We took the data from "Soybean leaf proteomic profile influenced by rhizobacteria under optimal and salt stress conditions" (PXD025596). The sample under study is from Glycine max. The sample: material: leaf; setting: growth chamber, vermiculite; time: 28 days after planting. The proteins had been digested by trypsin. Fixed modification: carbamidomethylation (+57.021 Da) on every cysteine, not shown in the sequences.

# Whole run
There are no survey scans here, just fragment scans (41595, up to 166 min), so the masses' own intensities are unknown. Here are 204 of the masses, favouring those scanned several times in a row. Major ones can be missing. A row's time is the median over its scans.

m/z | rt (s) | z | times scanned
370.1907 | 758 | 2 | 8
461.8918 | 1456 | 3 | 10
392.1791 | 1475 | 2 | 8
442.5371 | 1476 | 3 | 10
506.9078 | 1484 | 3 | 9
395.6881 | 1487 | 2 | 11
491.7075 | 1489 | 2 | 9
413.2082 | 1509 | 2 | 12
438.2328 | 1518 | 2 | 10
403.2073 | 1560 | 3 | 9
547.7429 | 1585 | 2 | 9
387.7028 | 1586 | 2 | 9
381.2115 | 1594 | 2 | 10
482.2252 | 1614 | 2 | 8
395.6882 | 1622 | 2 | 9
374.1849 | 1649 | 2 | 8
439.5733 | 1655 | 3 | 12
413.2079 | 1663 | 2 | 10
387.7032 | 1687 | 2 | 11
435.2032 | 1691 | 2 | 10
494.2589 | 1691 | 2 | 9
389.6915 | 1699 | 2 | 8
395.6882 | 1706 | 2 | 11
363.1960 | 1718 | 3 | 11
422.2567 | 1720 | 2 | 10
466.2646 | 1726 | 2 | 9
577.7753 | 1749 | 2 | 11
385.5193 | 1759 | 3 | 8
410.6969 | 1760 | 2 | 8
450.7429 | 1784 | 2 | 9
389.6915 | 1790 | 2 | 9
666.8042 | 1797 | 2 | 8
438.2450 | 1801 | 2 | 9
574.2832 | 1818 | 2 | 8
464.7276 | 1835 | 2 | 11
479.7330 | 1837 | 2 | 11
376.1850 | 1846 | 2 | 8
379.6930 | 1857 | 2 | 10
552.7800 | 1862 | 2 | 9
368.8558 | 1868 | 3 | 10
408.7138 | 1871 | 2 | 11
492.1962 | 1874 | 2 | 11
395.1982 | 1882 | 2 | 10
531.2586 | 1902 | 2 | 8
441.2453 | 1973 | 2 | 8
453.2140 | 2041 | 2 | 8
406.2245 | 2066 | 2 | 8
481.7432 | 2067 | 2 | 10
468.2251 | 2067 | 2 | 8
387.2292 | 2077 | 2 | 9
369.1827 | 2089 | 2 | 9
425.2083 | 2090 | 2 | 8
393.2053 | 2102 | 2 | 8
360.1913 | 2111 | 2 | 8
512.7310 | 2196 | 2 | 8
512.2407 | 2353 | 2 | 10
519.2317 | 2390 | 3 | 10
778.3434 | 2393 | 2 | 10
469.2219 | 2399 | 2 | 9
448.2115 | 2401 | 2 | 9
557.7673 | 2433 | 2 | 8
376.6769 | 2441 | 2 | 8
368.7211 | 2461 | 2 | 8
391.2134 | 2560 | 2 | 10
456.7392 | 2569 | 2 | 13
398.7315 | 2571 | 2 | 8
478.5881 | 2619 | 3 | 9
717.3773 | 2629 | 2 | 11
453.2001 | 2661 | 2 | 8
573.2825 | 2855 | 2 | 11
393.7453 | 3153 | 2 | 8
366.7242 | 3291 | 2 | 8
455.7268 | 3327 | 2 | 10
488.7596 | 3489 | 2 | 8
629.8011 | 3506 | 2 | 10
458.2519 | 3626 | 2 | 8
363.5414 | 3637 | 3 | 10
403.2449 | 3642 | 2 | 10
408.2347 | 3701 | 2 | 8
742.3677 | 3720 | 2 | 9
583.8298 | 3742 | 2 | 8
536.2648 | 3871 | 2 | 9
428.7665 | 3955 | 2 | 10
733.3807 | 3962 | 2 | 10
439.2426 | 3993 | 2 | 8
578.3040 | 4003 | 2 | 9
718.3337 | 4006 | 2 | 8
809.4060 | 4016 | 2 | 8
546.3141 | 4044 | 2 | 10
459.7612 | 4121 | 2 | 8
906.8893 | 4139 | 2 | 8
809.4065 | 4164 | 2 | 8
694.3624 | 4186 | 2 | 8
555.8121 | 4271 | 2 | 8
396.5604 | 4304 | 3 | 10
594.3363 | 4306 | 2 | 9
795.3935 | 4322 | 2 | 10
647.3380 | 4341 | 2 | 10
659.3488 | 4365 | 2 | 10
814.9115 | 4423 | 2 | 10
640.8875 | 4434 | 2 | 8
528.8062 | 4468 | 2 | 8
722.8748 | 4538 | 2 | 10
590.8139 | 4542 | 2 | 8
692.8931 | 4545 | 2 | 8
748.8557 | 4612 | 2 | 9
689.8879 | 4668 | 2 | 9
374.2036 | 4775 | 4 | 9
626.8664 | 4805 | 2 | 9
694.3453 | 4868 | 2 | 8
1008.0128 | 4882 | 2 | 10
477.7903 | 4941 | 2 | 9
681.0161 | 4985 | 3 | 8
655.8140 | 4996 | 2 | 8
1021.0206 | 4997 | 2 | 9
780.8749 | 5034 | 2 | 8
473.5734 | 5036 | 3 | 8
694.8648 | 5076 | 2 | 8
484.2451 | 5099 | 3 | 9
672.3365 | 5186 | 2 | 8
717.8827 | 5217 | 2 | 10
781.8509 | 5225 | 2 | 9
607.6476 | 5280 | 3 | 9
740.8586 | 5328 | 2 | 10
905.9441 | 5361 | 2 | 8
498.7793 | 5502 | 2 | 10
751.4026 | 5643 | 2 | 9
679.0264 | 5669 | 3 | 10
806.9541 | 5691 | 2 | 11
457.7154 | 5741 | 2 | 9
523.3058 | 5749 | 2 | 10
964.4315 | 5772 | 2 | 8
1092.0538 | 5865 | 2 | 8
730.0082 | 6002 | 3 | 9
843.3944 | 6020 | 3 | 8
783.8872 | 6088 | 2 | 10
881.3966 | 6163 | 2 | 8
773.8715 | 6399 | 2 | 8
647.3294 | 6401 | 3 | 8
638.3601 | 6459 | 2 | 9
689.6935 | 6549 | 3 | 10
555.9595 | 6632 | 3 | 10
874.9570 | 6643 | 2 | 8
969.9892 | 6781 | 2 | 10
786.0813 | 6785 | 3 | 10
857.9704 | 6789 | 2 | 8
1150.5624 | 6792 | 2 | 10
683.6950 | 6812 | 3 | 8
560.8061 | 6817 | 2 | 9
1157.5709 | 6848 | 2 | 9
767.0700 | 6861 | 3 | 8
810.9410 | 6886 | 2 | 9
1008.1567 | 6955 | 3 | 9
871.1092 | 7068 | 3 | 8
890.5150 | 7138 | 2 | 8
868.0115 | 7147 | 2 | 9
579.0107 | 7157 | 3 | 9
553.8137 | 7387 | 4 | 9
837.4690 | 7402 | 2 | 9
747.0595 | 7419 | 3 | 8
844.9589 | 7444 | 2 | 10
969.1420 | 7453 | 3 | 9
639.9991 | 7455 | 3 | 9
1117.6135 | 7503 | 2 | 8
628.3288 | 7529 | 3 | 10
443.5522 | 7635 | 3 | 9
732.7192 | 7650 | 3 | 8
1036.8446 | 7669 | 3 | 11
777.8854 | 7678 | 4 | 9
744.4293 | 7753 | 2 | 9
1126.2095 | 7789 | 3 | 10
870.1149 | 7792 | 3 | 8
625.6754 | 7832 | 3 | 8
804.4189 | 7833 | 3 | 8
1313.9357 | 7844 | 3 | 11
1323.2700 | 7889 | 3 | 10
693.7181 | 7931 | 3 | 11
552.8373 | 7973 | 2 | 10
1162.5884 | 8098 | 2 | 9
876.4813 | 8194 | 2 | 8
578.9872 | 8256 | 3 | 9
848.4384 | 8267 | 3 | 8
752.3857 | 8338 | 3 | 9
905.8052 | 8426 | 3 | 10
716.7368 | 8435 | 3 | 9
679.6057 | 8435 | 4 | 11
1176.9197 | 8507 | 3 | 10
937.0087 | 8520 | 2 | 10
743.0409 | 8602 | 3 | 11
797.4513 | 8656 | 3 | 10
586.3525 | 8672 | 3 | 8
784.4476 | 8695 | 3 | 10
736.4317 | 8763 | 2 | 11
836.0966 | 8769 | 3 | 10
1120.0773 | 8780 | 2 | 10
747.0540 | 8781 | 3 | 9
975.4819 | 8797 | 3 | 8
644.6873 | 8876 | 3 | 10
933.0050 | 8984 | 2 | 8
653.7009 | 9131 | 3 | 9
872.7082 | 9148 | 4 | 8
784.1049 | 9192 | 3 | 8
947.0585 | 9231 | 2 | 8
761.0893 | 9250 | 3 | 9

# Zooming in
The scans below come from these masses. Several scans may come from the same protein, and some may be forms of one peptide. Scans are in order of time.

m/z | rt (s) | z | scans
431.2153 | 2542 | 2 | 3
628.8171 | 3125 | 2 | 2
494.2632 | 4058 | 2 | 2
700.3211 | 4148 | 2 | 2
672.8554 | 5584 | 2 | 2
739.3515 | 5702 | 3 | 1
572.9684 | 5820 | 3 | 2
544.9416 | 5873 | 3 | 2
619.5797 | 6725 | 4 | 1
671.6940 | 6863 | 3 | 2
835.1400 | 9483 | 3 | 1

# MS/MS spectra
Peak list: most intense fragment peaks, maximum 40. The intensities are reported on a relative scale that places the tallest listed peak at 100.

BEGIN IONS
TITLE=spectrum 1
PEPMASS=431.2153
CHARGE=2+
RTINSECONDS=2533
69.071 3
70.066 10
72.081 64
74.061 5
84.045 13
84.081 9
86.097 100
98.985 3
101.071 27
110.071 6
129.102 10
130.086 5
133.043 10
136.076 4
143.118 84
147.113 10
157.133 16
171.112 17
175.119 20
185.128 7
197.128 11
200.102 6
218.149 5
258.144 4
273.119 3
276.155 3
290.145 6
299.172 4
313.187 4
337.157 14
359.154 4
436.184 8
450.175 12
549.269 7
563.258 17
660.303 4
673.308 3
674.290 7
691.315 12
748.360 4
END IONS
Putative peptide: AVQLCDR (99%)
From: diaminopimelate epimerase (LOC100784731, I1NA10)
Peak labels: 72.081 -> imm V, 84.045 -> imm Q-NH3, 86.097 -> imm L/I, 101.071 -> imm Q, 133.043 -> imm C(cam), 143.118 -> a2, 171.112 -> b2, 175.119 -> y1, 273.119 -> y2-NH3, 290.145 -> y2, 299.172 -> b3, 337.157 -> y5-H2O++, 450.175 -> y3, 563.258 -> y4, 673.308 -> y5-H2O, 674.290 -> y5-NH3, 691.315 -> y5
Further peaks fit a co-eluting peptide: IAQLCEK/2 at m/z 431.23, with 147.113 -> y1, 185.128 -> b2, 276.155 -> y2, 313.187 -> b3, 436.184 -> y3, 549.269 -> y4, 748.360 -> y6

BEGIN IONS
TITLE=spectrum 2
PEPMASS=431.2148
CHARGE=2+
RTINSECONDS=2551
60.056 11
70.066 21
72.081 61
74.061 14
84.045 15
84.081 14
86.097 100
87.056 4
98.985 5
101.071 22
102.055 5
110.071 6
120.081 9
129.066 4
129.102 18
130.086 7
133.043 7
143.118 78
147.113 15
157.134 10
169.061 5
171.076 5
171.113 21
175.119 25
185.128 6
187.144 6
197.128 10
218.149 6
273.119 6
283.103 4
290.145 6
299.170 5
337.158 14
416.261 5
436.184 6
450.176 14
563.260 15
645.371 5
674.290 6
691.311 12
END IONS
The same precursor as scan 1 and at about the same time. Recurring here: that scan's b2, b3, y1, y2, y3, y4 and y5.
Putative peptide: AVQLCDR (99%)
From: diaminopimelate epimerase (LOC100784731, I1NA10)
Peak labels: 72.081 -> imm V, 84.045 -> imm Q-NH3, 86.097 -> imm L/I, 101.071 -> imm Q, 133.043 -> imm C(cam), 143.118 -> a2, 171.113 -> b2, 175.119 -> y1, 273.119 -> y2-NH3, 290.145 -> y2, 299.170 -> b3, 337.158 -> y5-H2O++, 450.176 -> y3, 563.260 -> y4, 674.290 -> y5-NH3, 691.311 -> y5

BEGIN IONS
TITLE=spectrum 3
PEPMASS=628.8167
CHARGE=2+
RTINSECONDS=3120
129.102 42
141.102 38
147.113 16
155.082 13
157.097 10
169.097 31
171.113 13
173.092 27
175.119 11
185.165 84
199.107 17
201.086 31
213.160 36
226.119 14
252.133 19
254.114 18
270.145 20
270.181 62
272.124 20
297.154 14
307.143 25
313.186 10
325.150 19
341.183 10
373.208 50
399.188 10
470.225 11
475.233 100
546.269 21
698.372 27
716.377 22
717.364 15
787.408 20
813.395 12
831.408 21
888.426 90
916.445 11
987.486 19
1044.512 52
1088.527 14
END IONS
Putative peptide: APTAEAGLAPACK (99%)
From: Tocopherol cyclase (LOC100791679, I1K9C2)
Peak labels: 129.102 -> y1-H2O, 141.102 -> a2, 147.113 -> y1, 169.097 -> b2, 252.133 -> b3-H2O, 254.114 -> int(AEA-H2O), 270.145 -> b3, 272.124 -> int(AEA), 307.143 -> y2, 313.186 -> a4, 341.183 -> b4, 399.188 -> int(PTAE), 470.225 -> b5, 475.233 -> y4, 546.269 -> y5, 716.377 -> y7, 787.408 -> y8, 916.445 -> y9, 987.486 -> y10, 1088.527 -> y11
Further peaks fit a co-eluting peptide: VIGVGGGGSNAVNR/2 at m/z 628.84, with 175.119 -> y1, 213.160 -> b2, 270.181 -> b3, 717.364 -> y7, 831.408 -> y9, 888.426 -> y10, 1044.512 -> y12

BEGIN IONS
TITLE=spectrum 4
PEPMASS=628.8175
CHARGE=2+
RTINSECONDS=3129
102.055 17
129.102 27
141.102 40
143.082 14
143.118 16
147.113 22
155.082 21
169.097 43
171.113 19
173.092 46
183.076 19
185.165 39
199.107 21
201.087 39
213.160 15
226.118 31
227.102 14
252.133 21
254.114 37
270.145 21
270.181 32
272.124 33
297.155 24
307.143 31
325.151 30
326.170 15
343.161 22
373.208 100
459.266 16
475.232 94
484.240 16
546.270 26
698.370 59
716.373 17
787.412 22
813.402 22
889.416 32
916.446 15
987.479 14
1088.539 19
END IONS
The same precursor as scan 3 and at about the same time. Recurring here: scan 3's y1, y2, y4, y5, y7, y8, y9 and y11.
Putative peptide: APTAEAGLAPACK (99%)
From: Tocopherol cyclase (LOC100791679, I1K9C2)
Peak labels: 102.055 -> imm E, 129.102 -> y1-H2O, 141.102 -> a2, 147.113 -> y1, 169.097 -> b2, 252.133 -> b3-H2O, 270.145 -> b3, 307.143 -> y2, 475.232 -> y4, 546.270 -> y5, 716.373 -> y7, 787.412 -> y8, 916.446 -> y9, 1088.539 -> y11
Further peaks fit a co-eluting peptide: EAAAVDPVEPEK/2 at m/z 627.81, with 201.087 -> b2, 272.124 -> b3, 343.161 -> b4, 373.208 -> y3, 698.370 -> y6, 813.402 -> y7

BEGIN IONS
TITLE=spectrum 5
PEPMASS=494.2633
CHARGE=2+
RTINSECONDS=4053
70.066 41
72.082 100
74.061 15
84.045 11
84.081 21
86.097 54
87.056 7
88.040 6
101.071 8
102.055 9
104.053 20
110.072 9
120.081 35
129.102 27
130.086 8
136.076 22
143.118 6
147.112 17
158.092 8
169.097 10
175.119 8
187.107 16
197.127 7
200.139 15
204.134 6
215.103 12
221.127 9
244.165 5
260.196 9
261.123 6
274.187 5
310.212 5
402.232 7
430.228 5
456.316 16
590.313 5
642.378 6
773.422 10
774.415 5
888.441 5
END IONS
Putative peptide: VDMGEPVLK (99%)
From: diaminopimelate epimerase (LOC100784731, I1NA10)
Peak labels: 70.066 -> imm P, 72.082 -> imm V, 84.045 -> imm E-H2O, 84.081 -> imm K-NH3, 86.097 -> imm L/I, 88.040 -> imm D, 102.055 -> imm E, 104.053 -> imm M, 129.102 -> y1-H2O, 130.086 -> y1-NH3, 147.112 -> y1, 187.107 -> a2, 197.127 -> int(PV), 215.103 -> b2, 260.196 -> y2, 310.212 -> int(PVL), 456.316 -> y4, 642.378 -> y6, 773.422 -> y7, 888.441 -> y8

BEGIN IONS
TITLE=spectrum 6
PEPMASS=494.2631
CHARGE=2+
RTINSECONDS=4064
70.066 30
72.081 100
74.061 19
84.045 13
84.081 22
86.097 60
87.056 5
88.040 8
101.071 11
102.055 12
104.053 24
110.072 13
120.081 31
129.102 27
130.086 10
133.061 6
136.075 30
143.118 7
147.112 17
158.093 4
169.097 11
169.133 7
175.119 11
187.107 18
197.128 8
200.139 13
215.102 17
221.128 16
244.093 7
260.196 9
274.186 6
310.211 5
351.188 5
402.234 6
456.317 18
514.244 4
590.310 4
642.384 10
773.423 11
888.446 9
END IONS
Same precursor as scan 5 and at about the same time. Shared peaks include scan 5's b2, y1, y2, y4, y6, y7 and y8.
Putative peptide: VDMGEPVLK (99%)
From: diaminopimelate epimerase (LOC100784731, I1NA10)
Peak labels: 70.066 -> imm P, 72.081 -> imm V, 84.045 -> imm E-H2O, 84.081 -> imm K-NH3, 86.097 -> imm L/I, 88.040 -> imm D, 102.055 -> imm E, 104.053 -> imm M, 129.102 -> y1-H2O, 130.086 -> y1-NH3, 147.112 -> y1, 169.133 -> int(PV-CO), 187.107 -> a2, 197.128 -> int(PV), 215.102 -> b2, 260.196 -> y2, 310.211 -> int(PVL), 456.317 -> y4, 642.384 -> y6, 773.423 -> y7, 888.446 -> y8

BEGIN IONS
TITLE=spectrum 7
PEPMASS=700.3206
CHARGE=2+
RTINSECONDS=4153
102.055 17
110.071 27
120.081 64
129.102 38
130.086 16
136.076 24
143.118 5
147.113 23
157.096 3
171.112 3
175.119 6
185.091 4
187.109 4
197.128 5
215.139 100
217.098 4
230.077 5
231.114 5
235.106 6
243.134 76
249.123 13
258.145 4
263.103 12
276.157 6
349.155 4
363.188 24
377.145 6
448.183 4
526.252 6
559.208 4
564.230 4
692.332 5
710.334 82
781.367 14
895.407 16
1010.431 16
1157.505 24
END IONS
Putative peptide: IEFDNAPSYSEK (99%)
From: Tocopherol cyclase (LOC100791679, I1K9C2)
Peak labels: 102.055 -> imm E, 120.081 -> imm F, 129.102 -> y1-H2O, 130.086 -> y1-NH3, 136.076 -> imm Y, 147.113 -> y1, 157.096 -> int(PS-CO), 185.091 -> int(PS), 215.139 -> a2, 230.077 -> int(DN), 235.106 -> int(FD-CO), 243.134 -> b2, 258.145 -> y2-H2O, 263.103 -> int(FD), 276.157 -> y2, 363.188 -> y3, 377.145 -> int(FDN), 448.183 -> int(FDNA), 526.252 -> y4, 564.230 -> int(PSYSE), 692.332 -> y6-H2O, 710.334 -> y6, 781.367 -> y7, 895.407 -> y8, 1010.431 -> y9, 1157.505 -> y10

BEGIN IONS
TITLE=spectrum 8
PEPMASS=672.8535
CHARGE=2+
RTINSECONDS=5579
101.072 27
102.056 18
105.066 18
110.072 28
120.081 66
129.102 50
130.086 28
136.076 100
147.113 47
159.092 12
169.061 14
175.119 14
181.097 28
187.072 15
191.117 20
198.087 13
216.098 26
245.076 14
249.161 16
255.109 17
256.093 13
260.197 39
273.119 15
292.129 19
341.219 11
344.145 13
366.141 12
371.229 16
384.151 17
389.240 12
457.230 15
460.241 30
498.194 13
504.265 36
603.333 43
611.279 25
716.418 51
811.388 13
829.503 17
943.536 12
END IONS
Putative peptide: EGSQNLLVDELK (99%)
From: diaminopimelate epimerase (LOC100784731, I1NA10)
Peak labels: 101.072 -> imm Q, 102.056 -> a1, 129.102 -> y1-H2O, 130.086 -> y1-NH3, 147.113 -> y1, 169.061 -> b2-H2O, 187.072 -> b2, 198.087 -> int(SQ-H2O), 216.098 -> int(SQ), 245.076 -> int(DE), 255.109 -> int(GSQ-H2O), 256.093 -> b3-H2O, 260.197 -> y2, 273.119 -> int(GSQ), 341.219 -> int(NLL), 344.145 -> int(VDE), 371.229 -> y3-H2O, 384.151 -> b4-H2O, 389.240 -> y3, 457.230 -> int(LVDE), 498.194 -> b5-H2O, 504.265 -> y4, 603.333 -> y5, 611.279 -> b6-H2O, 716.418 -> y6, 829.503 -> y7

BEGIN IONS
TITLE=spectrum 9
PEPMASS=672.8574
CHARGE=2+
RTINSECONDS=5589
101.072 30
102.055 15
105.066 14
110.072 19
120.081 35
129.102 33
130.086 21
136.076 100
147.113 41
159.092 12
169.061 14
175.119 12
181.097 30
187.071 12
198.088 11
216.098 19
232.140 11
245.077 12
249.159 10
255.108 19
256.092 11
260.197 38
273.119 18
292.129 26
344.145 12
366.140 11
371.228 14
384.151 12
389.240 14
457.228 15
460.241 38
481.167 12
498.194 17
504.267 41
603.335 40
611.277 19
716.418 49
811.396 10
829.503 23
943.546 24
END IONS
The same precursor as scan 8 and at about the same time. The peaks in common include that scan's b2, y1, y2, y3, y4, y5, y6 and y7.
Putative peptide: EGSQNLLVDELK (90%)
From: diaminopimelate epimerase (LOC100784731, I1NA10)
Peak labels: 101.072 -> imm Q, 102.055 -> a1, 129.102 -> y1-H2O, 130.086 -> y1-NH3, 147.113 -> y1, 169.061 -> b2-H2O, 187.071 -> b2, 198.088 -> int(SQ-H2O), 216.098 -> int(SQ), 245.077 -> int(DE), 255.108 -> int(GSQ-H2O), 256.092 -> b3-H2O, 260.197 -> y2, 273.119 -> int(GSQ), 344.145 -> int(VDE), 371.228 -> y3-H2O, 384.151 -> b4-H2O, 389.240 -> y3, 457.228 -> int(LVDE), 498.194 -> b5-H2O, 504.267 -> y4, 603.335 -> y5, 611.277 -> b6-H2O, 716.418 -> y6, 829.503 -> y7, 943.546 -> y8

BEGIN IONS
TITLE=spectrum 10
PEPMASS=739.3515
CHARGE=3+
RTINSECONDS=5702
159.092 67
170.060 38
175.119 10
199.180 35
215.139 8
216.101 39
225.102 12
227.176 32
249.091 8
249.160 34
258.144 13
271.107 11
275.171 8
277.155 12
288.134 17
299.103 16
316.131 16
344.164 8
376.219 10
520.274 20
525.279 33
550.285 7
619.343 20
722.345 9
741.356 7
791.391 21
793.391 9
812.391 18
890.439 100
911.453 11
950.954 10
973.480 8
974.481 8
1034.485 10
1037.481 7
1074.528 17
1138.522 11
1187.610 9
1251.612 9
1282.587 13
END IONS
Putative peptide: WEYSTRPVYGWGDVGSTQK (90%)
From: Tocopherol cyclase (LOC100791679, I1K9C2)
Peak labels: 159.092 -> imm W, 258.144 -> y2-NH3, 275.171 -> y2, 288.134 -> a2, 316.131 -> b2, 376.219 -> y3, 520.274 -> y5, 619.343 -> y6, 791.391 -> y8, 950.954 -> y17++, 1034.485 -> y10
Further peaks fit a co-eluting peptide: YIYTIDDDCFVATDPSGHK/3 at m/z 739.66, with 277.155 -> b2, 525.279 -> y5, 741.356 -> y7, 812.391 -> y8, 911.453 -> y9

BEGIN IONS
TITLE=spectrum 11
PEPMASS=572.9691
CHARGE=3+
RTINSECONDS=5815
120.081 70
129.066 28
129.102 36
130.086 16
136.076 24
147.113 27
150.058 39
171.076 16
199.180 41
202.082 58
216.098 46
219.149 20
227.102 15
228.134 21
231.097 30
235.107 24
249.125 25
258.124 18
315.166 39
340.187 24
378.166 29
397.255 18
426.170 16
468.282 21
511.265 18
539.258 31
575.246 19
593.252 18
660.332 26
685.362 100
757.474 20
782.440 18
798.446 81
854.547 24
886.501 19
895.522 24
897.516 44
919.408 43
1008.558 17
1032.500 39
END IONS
Putative peptide: TNTEFVQVLSNSHLK (99%)
From: diaminopimelate epimerase (LOC100784731, I1NA10)
Peak labels: 120.081 -> imm F, 129.102 -> y1-H2O, 130.086 -> y1-NH3, 147.113 -> y1, 216.098 -> b2, 315.166 -> int(LSN), 378.166 -> int(TEF), 397.255 -> y3, 426.170 -> int(SNSH), 575.246 -> b5-H2O, 593.252 -> b5, 685.362 -> y6, 798.446 -> y7, 897.516 -> y8

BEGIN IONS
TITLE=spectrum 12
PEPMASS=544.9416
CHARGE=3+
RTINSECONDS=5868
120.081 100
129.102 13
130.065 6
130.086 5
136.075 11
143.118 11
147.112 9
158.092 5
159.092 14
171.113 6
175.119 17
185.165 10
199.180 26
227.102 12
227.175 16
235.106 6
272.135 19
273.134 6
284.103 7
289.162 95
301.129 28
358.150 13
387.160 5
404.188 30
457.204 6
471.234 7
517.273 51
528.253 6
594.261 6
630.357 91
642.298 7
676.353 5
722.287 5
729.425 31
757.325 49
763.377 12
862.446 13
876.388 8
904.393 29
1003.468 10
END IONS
Putative peptide: YHGLGNDFVLIDNR (99%)
From: diaminopimelate epimerase (LOC100784731, I1NA10)
Peak labels: 120.081 -> imm F, 136.075 -> imm Y, 143.118 -> int(GL-CO), 158.092 -> y1-NH3, 171.113 -> int(GL), 175.119 -> y1, 199.180 -> int(LI-CO), 227.175 -> int(LI), 272.135 -> y2-NH3, 273.134 -> a2, 289.162 -> y2, 301.129 -> b2, 358.150 -> b3, 387.160 -> y3-NH3, 404.188 -> y3, 471.234 -> b4, 517.273 -> y4, 528.253 -> b5, 630.357 -> y5, 642.298 -> b6, 729.425 -> y6, 757.325 -> b7, 904.393 -> b8, 1003.468 -> b9

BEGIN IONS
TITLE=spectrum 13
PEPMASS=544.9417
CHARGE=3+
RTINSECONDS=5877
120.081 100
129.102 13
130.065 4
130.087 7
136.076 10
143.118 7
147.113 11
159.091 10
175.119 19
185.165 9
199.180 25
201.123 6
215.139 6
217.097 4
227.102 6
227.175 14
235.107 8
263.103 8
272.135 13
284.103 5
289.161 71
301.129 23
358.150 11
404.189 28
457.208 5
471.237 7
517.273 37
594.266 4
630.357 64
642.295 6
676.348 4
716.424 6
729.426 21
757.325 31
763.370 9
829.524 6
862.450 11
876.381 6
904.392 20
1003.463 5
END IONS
The same precursor as scan 12 and at about the same time. Recurring here: that scan's b8, b9, y1, y2, y3, y4, y5 and y6.
Putative peptide: YHGLGNDFVLIDNR (99%)
From: diaminopimelate epimerase (LOC100784731, I1NA10)
Peak labels: 120.081 -> imm F, 136.076 -> imm Y, 175.119 -> y1, 199.180 -> int(LI-CO), 227.175 -> int(LI), 235.107 -> int(DF-CO), 263.103 -> int(DF), 272.135 -> y2-NH3, 289.161 -> y2, 301.129 -> b2, 358.150 -> b3, 404.189 -> y3, 471.237 -> b4, 517.273 -> y4, 630.357 -> y5, 642.295 -> b6, 729.426 -> y6, 757.325 -> b7, 904.392 -> b8, 1003.463 -> b9

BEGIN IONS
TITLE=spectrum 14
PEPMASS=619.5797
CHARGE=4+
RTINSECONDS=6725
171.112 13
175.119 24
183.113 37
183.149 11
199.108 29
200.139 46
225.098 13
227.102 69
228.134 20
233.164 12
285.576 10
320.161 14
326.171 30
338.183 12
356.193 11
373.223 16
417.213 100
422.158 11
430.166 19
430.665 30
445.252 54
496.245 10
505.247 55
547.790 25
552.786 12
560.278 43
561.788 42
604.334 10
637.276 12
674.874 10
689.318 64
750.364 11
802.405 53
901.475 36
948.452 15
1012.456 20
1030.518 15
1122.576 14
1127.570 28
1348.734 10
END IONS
Putative peptide: HSFTIHTGAGLIIPEVLEDGNVR (99%)
From: diaminopimelate epimerase (LOC100784731, I1NA10)
Peak labels: 171.112 -> int(GL), 175.119 -> y1, 199.108 -> int(PE-CO), 225.098 -> b2, 227.102 -> int(PE), 326.171 -> int(PEV), 445.252 -> y4, 496.245 -> b10-H2O++, 505.247 -> b10++, 552.786 -> b11-H2O++, 560.278 -> y5, 561.788 -> b11++, 674.874 -> b13++, 689.318 -> y6, 802.405 -> y7, 901.475 -> y8, 1030.518 -> y9, 1122.576 -> b11, 1127.570 -> y10, 1348.734 -> b13

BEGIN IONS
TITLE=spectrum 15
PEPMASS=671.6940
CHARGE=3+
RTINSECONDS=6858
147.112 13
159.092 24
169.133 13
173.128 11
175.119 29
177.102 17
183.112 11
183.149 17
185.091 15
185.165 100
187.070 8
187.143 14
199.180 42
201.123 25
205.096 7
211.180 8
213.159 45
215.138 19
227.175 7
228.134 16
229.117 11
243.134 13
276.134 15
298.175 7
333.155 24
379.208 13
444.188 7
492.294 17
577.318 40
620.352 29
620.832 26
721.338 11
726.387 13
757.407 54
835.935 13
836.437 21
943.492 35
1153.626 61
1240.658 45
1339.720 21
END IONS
Putative peptide: VLEGFQVSPLWHQGFIR (99%)
From: Tocopherol cyclase (LOC100791679, I1K9C2)
Peak labels: 159.092 -> imm W, 175.119 -> y1, 177.102 -> int(GF-CO), 185.091 -> int(SP), 185.165 -> a2, 187.070 -> int(EG), 205.096 -> int(GF), 213.159 -> b2, 215.138 -> int(LE-CO), 228.134 -> int(QV), 243.134 -> int(LE), 276.134 -> int(FQ), 298.175 -> int(SPL), 333.155 -> int(GFQ), 379.208 -> y6++, 492.294 -> y4, 577.318 -> y9++, 620.352 -> y5, 620.832 -> y10++, 757.407 -> y6, 836.437 -> y14++, 943.492 -> y7, 1153.626 -> y9, 1240.658 -> y10, 1339.720 -> y11

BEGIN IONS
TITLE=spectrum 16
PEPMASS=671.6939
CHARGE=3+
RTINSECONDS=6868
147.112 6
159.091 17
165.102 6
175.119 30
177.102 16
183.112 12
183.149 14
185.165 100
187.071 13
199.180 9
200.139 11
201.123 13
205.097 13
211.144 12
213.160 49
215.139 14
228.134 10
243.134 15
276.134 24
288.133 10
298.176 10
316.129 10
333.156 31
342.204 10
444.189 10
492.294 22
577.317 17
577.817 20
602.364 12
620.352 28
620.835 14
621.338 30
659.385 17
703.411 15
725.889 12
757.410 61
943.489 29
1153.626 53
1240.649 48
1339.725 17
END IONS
The same precursor as scan 15 and at about the same time. Recurring here: that scan's y5, y6, y7, y9, y9++, y10, y10++ and y11.
Putative peptide: VLEGFQVSPLWHQGFIR (99%)
From: Tocopherol cyclase (LOC100791679, I1K9C2)
Peak labels: 159.091 -> imm W, 175.119 -> y1, 177.102 -> int(GF-CO), 183.149 -> int(PL-CO), 185.165 -> a2, 187.071 -> int(EG), 200.139 -> int(QV-CO), 205.097 -> int(GF), 211.144 -> int(PL), 213.160 -> b2, 215.139 -> int(LE-CO), 228.134 -> int(QV), 243.134 -> int(LE), 276.134 -> int(FQ), 298.176 -> int(SPL), 333.156 -> int(GFQ), 342.204 -> b3, 492.294 -> y4, 577.317 -> y9++, 577.817 -> y9++ isotope, 620.352 -> y5, 620.835 -> y10++, 725.889 -> y12-NH3++, 757.410 -> y6, 943.489 -> y7, 1153.626 -> y9, 1240.649 -> y10, 1339.725 -> y11

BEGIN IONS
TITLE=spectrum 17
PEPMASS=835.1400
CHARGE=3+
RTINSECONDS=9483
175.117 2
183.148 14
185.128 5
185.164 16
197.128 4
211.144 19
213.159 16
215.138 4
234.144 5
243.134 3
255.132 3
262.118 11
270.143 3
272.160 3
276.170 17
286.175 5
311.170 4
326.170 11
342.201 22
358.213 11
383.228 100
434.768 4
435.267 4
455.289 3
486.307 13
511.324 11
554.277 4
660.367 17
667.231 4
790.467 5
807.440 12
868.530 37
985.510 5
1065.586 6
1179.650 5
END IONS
Putative peptide: VLELPIDVEGIFNPVPLFKPPGL (90%)
From: Tocopherol cyclase (LOC100791679, I1K9C2)
Peak labels: 183.148 -> int(LP-CO), 185.164 -> a2, 197.128 -> int(PV), 211.144 -> int(LP), 213.159 -> b2, 215.138 -> int(LE-CO), 243.134 -> int(LE), 262.118 -> int(FN), 276.170 -> int(FK), 286.175 -> y3, 311.170 -> int(NPV), 326.170 -> int(PID), 342.201 -> b3, 358.213 -> int(PLF), 383.228 -> y4, 434.768 -> y8++, 435.267 -> y8++ isotope, 455.289 -> b4, 486.307 -> int(PLFK), 511.324 -> y5, 868.530 -> y8, 1065.586 -> b10

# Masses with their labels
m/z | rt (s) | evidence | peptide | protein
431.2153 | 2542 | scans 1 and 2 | AVQLCDR | diaminopimelate epimerase (I1NA10)
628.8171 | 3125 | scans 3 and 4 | APTAEAGLAPACK | Tocopherol cyclase (I1K9C2)
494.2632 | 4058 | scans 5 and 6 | VDMGEPVLK | diaminopimelate epimerase (I1NA10)
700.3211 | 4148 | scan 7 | IEFDNAPSYSEK | Tocopherol cyclase (I1K9C2)
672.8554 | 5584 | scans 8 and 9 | EGSQNLLVDELK | diaminopimelate epimerase (I1NA10)
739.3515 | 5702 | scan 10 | WEYSTRPVYGWGDVGSTQK | Tocopherol cyclase (I1K9C2)
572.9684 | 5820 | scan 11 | TNTEFVQVLSNSHLK | diaminopimelate epimerase (I1NA10)
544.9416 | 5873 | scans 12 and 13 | YHGLGNDFVLIDNR | diaminopimelate epimerase (I1NA10)
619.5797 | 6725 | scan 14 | HSFTIHTGAGLIIPEVLEDGNVR | diaminopimelate epimerase (I1NA10)
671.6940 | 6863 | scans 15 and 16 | VLEGFQVSPLWHQGFIR | Tocopherol cyclase (I1K9C2)
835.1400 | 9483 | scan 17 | VLELPIDVEGIFNPVPLFKPPGL | Tocopherol cyclase (I1K9C2)

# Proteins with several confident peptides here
- Scans 1, 2, 5, 6, 8, 9, 11, 12, 13 and 14: 6 peptides of diaminopimelate epimerase (LOC100784731, I1NA10). These scans cover residues 80-93, 105-111, 168-199, 245-256 and 274-288 of its 359 residues.
- Scans 3, 4, 7, 10, 15, 16 and 17: 5 peptides of Tocopherol cyclase (LOC100791679, I1K9C2). These scans cover residues 188-204, 220-238, 274-285, 388-400 and 458-480 of its 480 residues.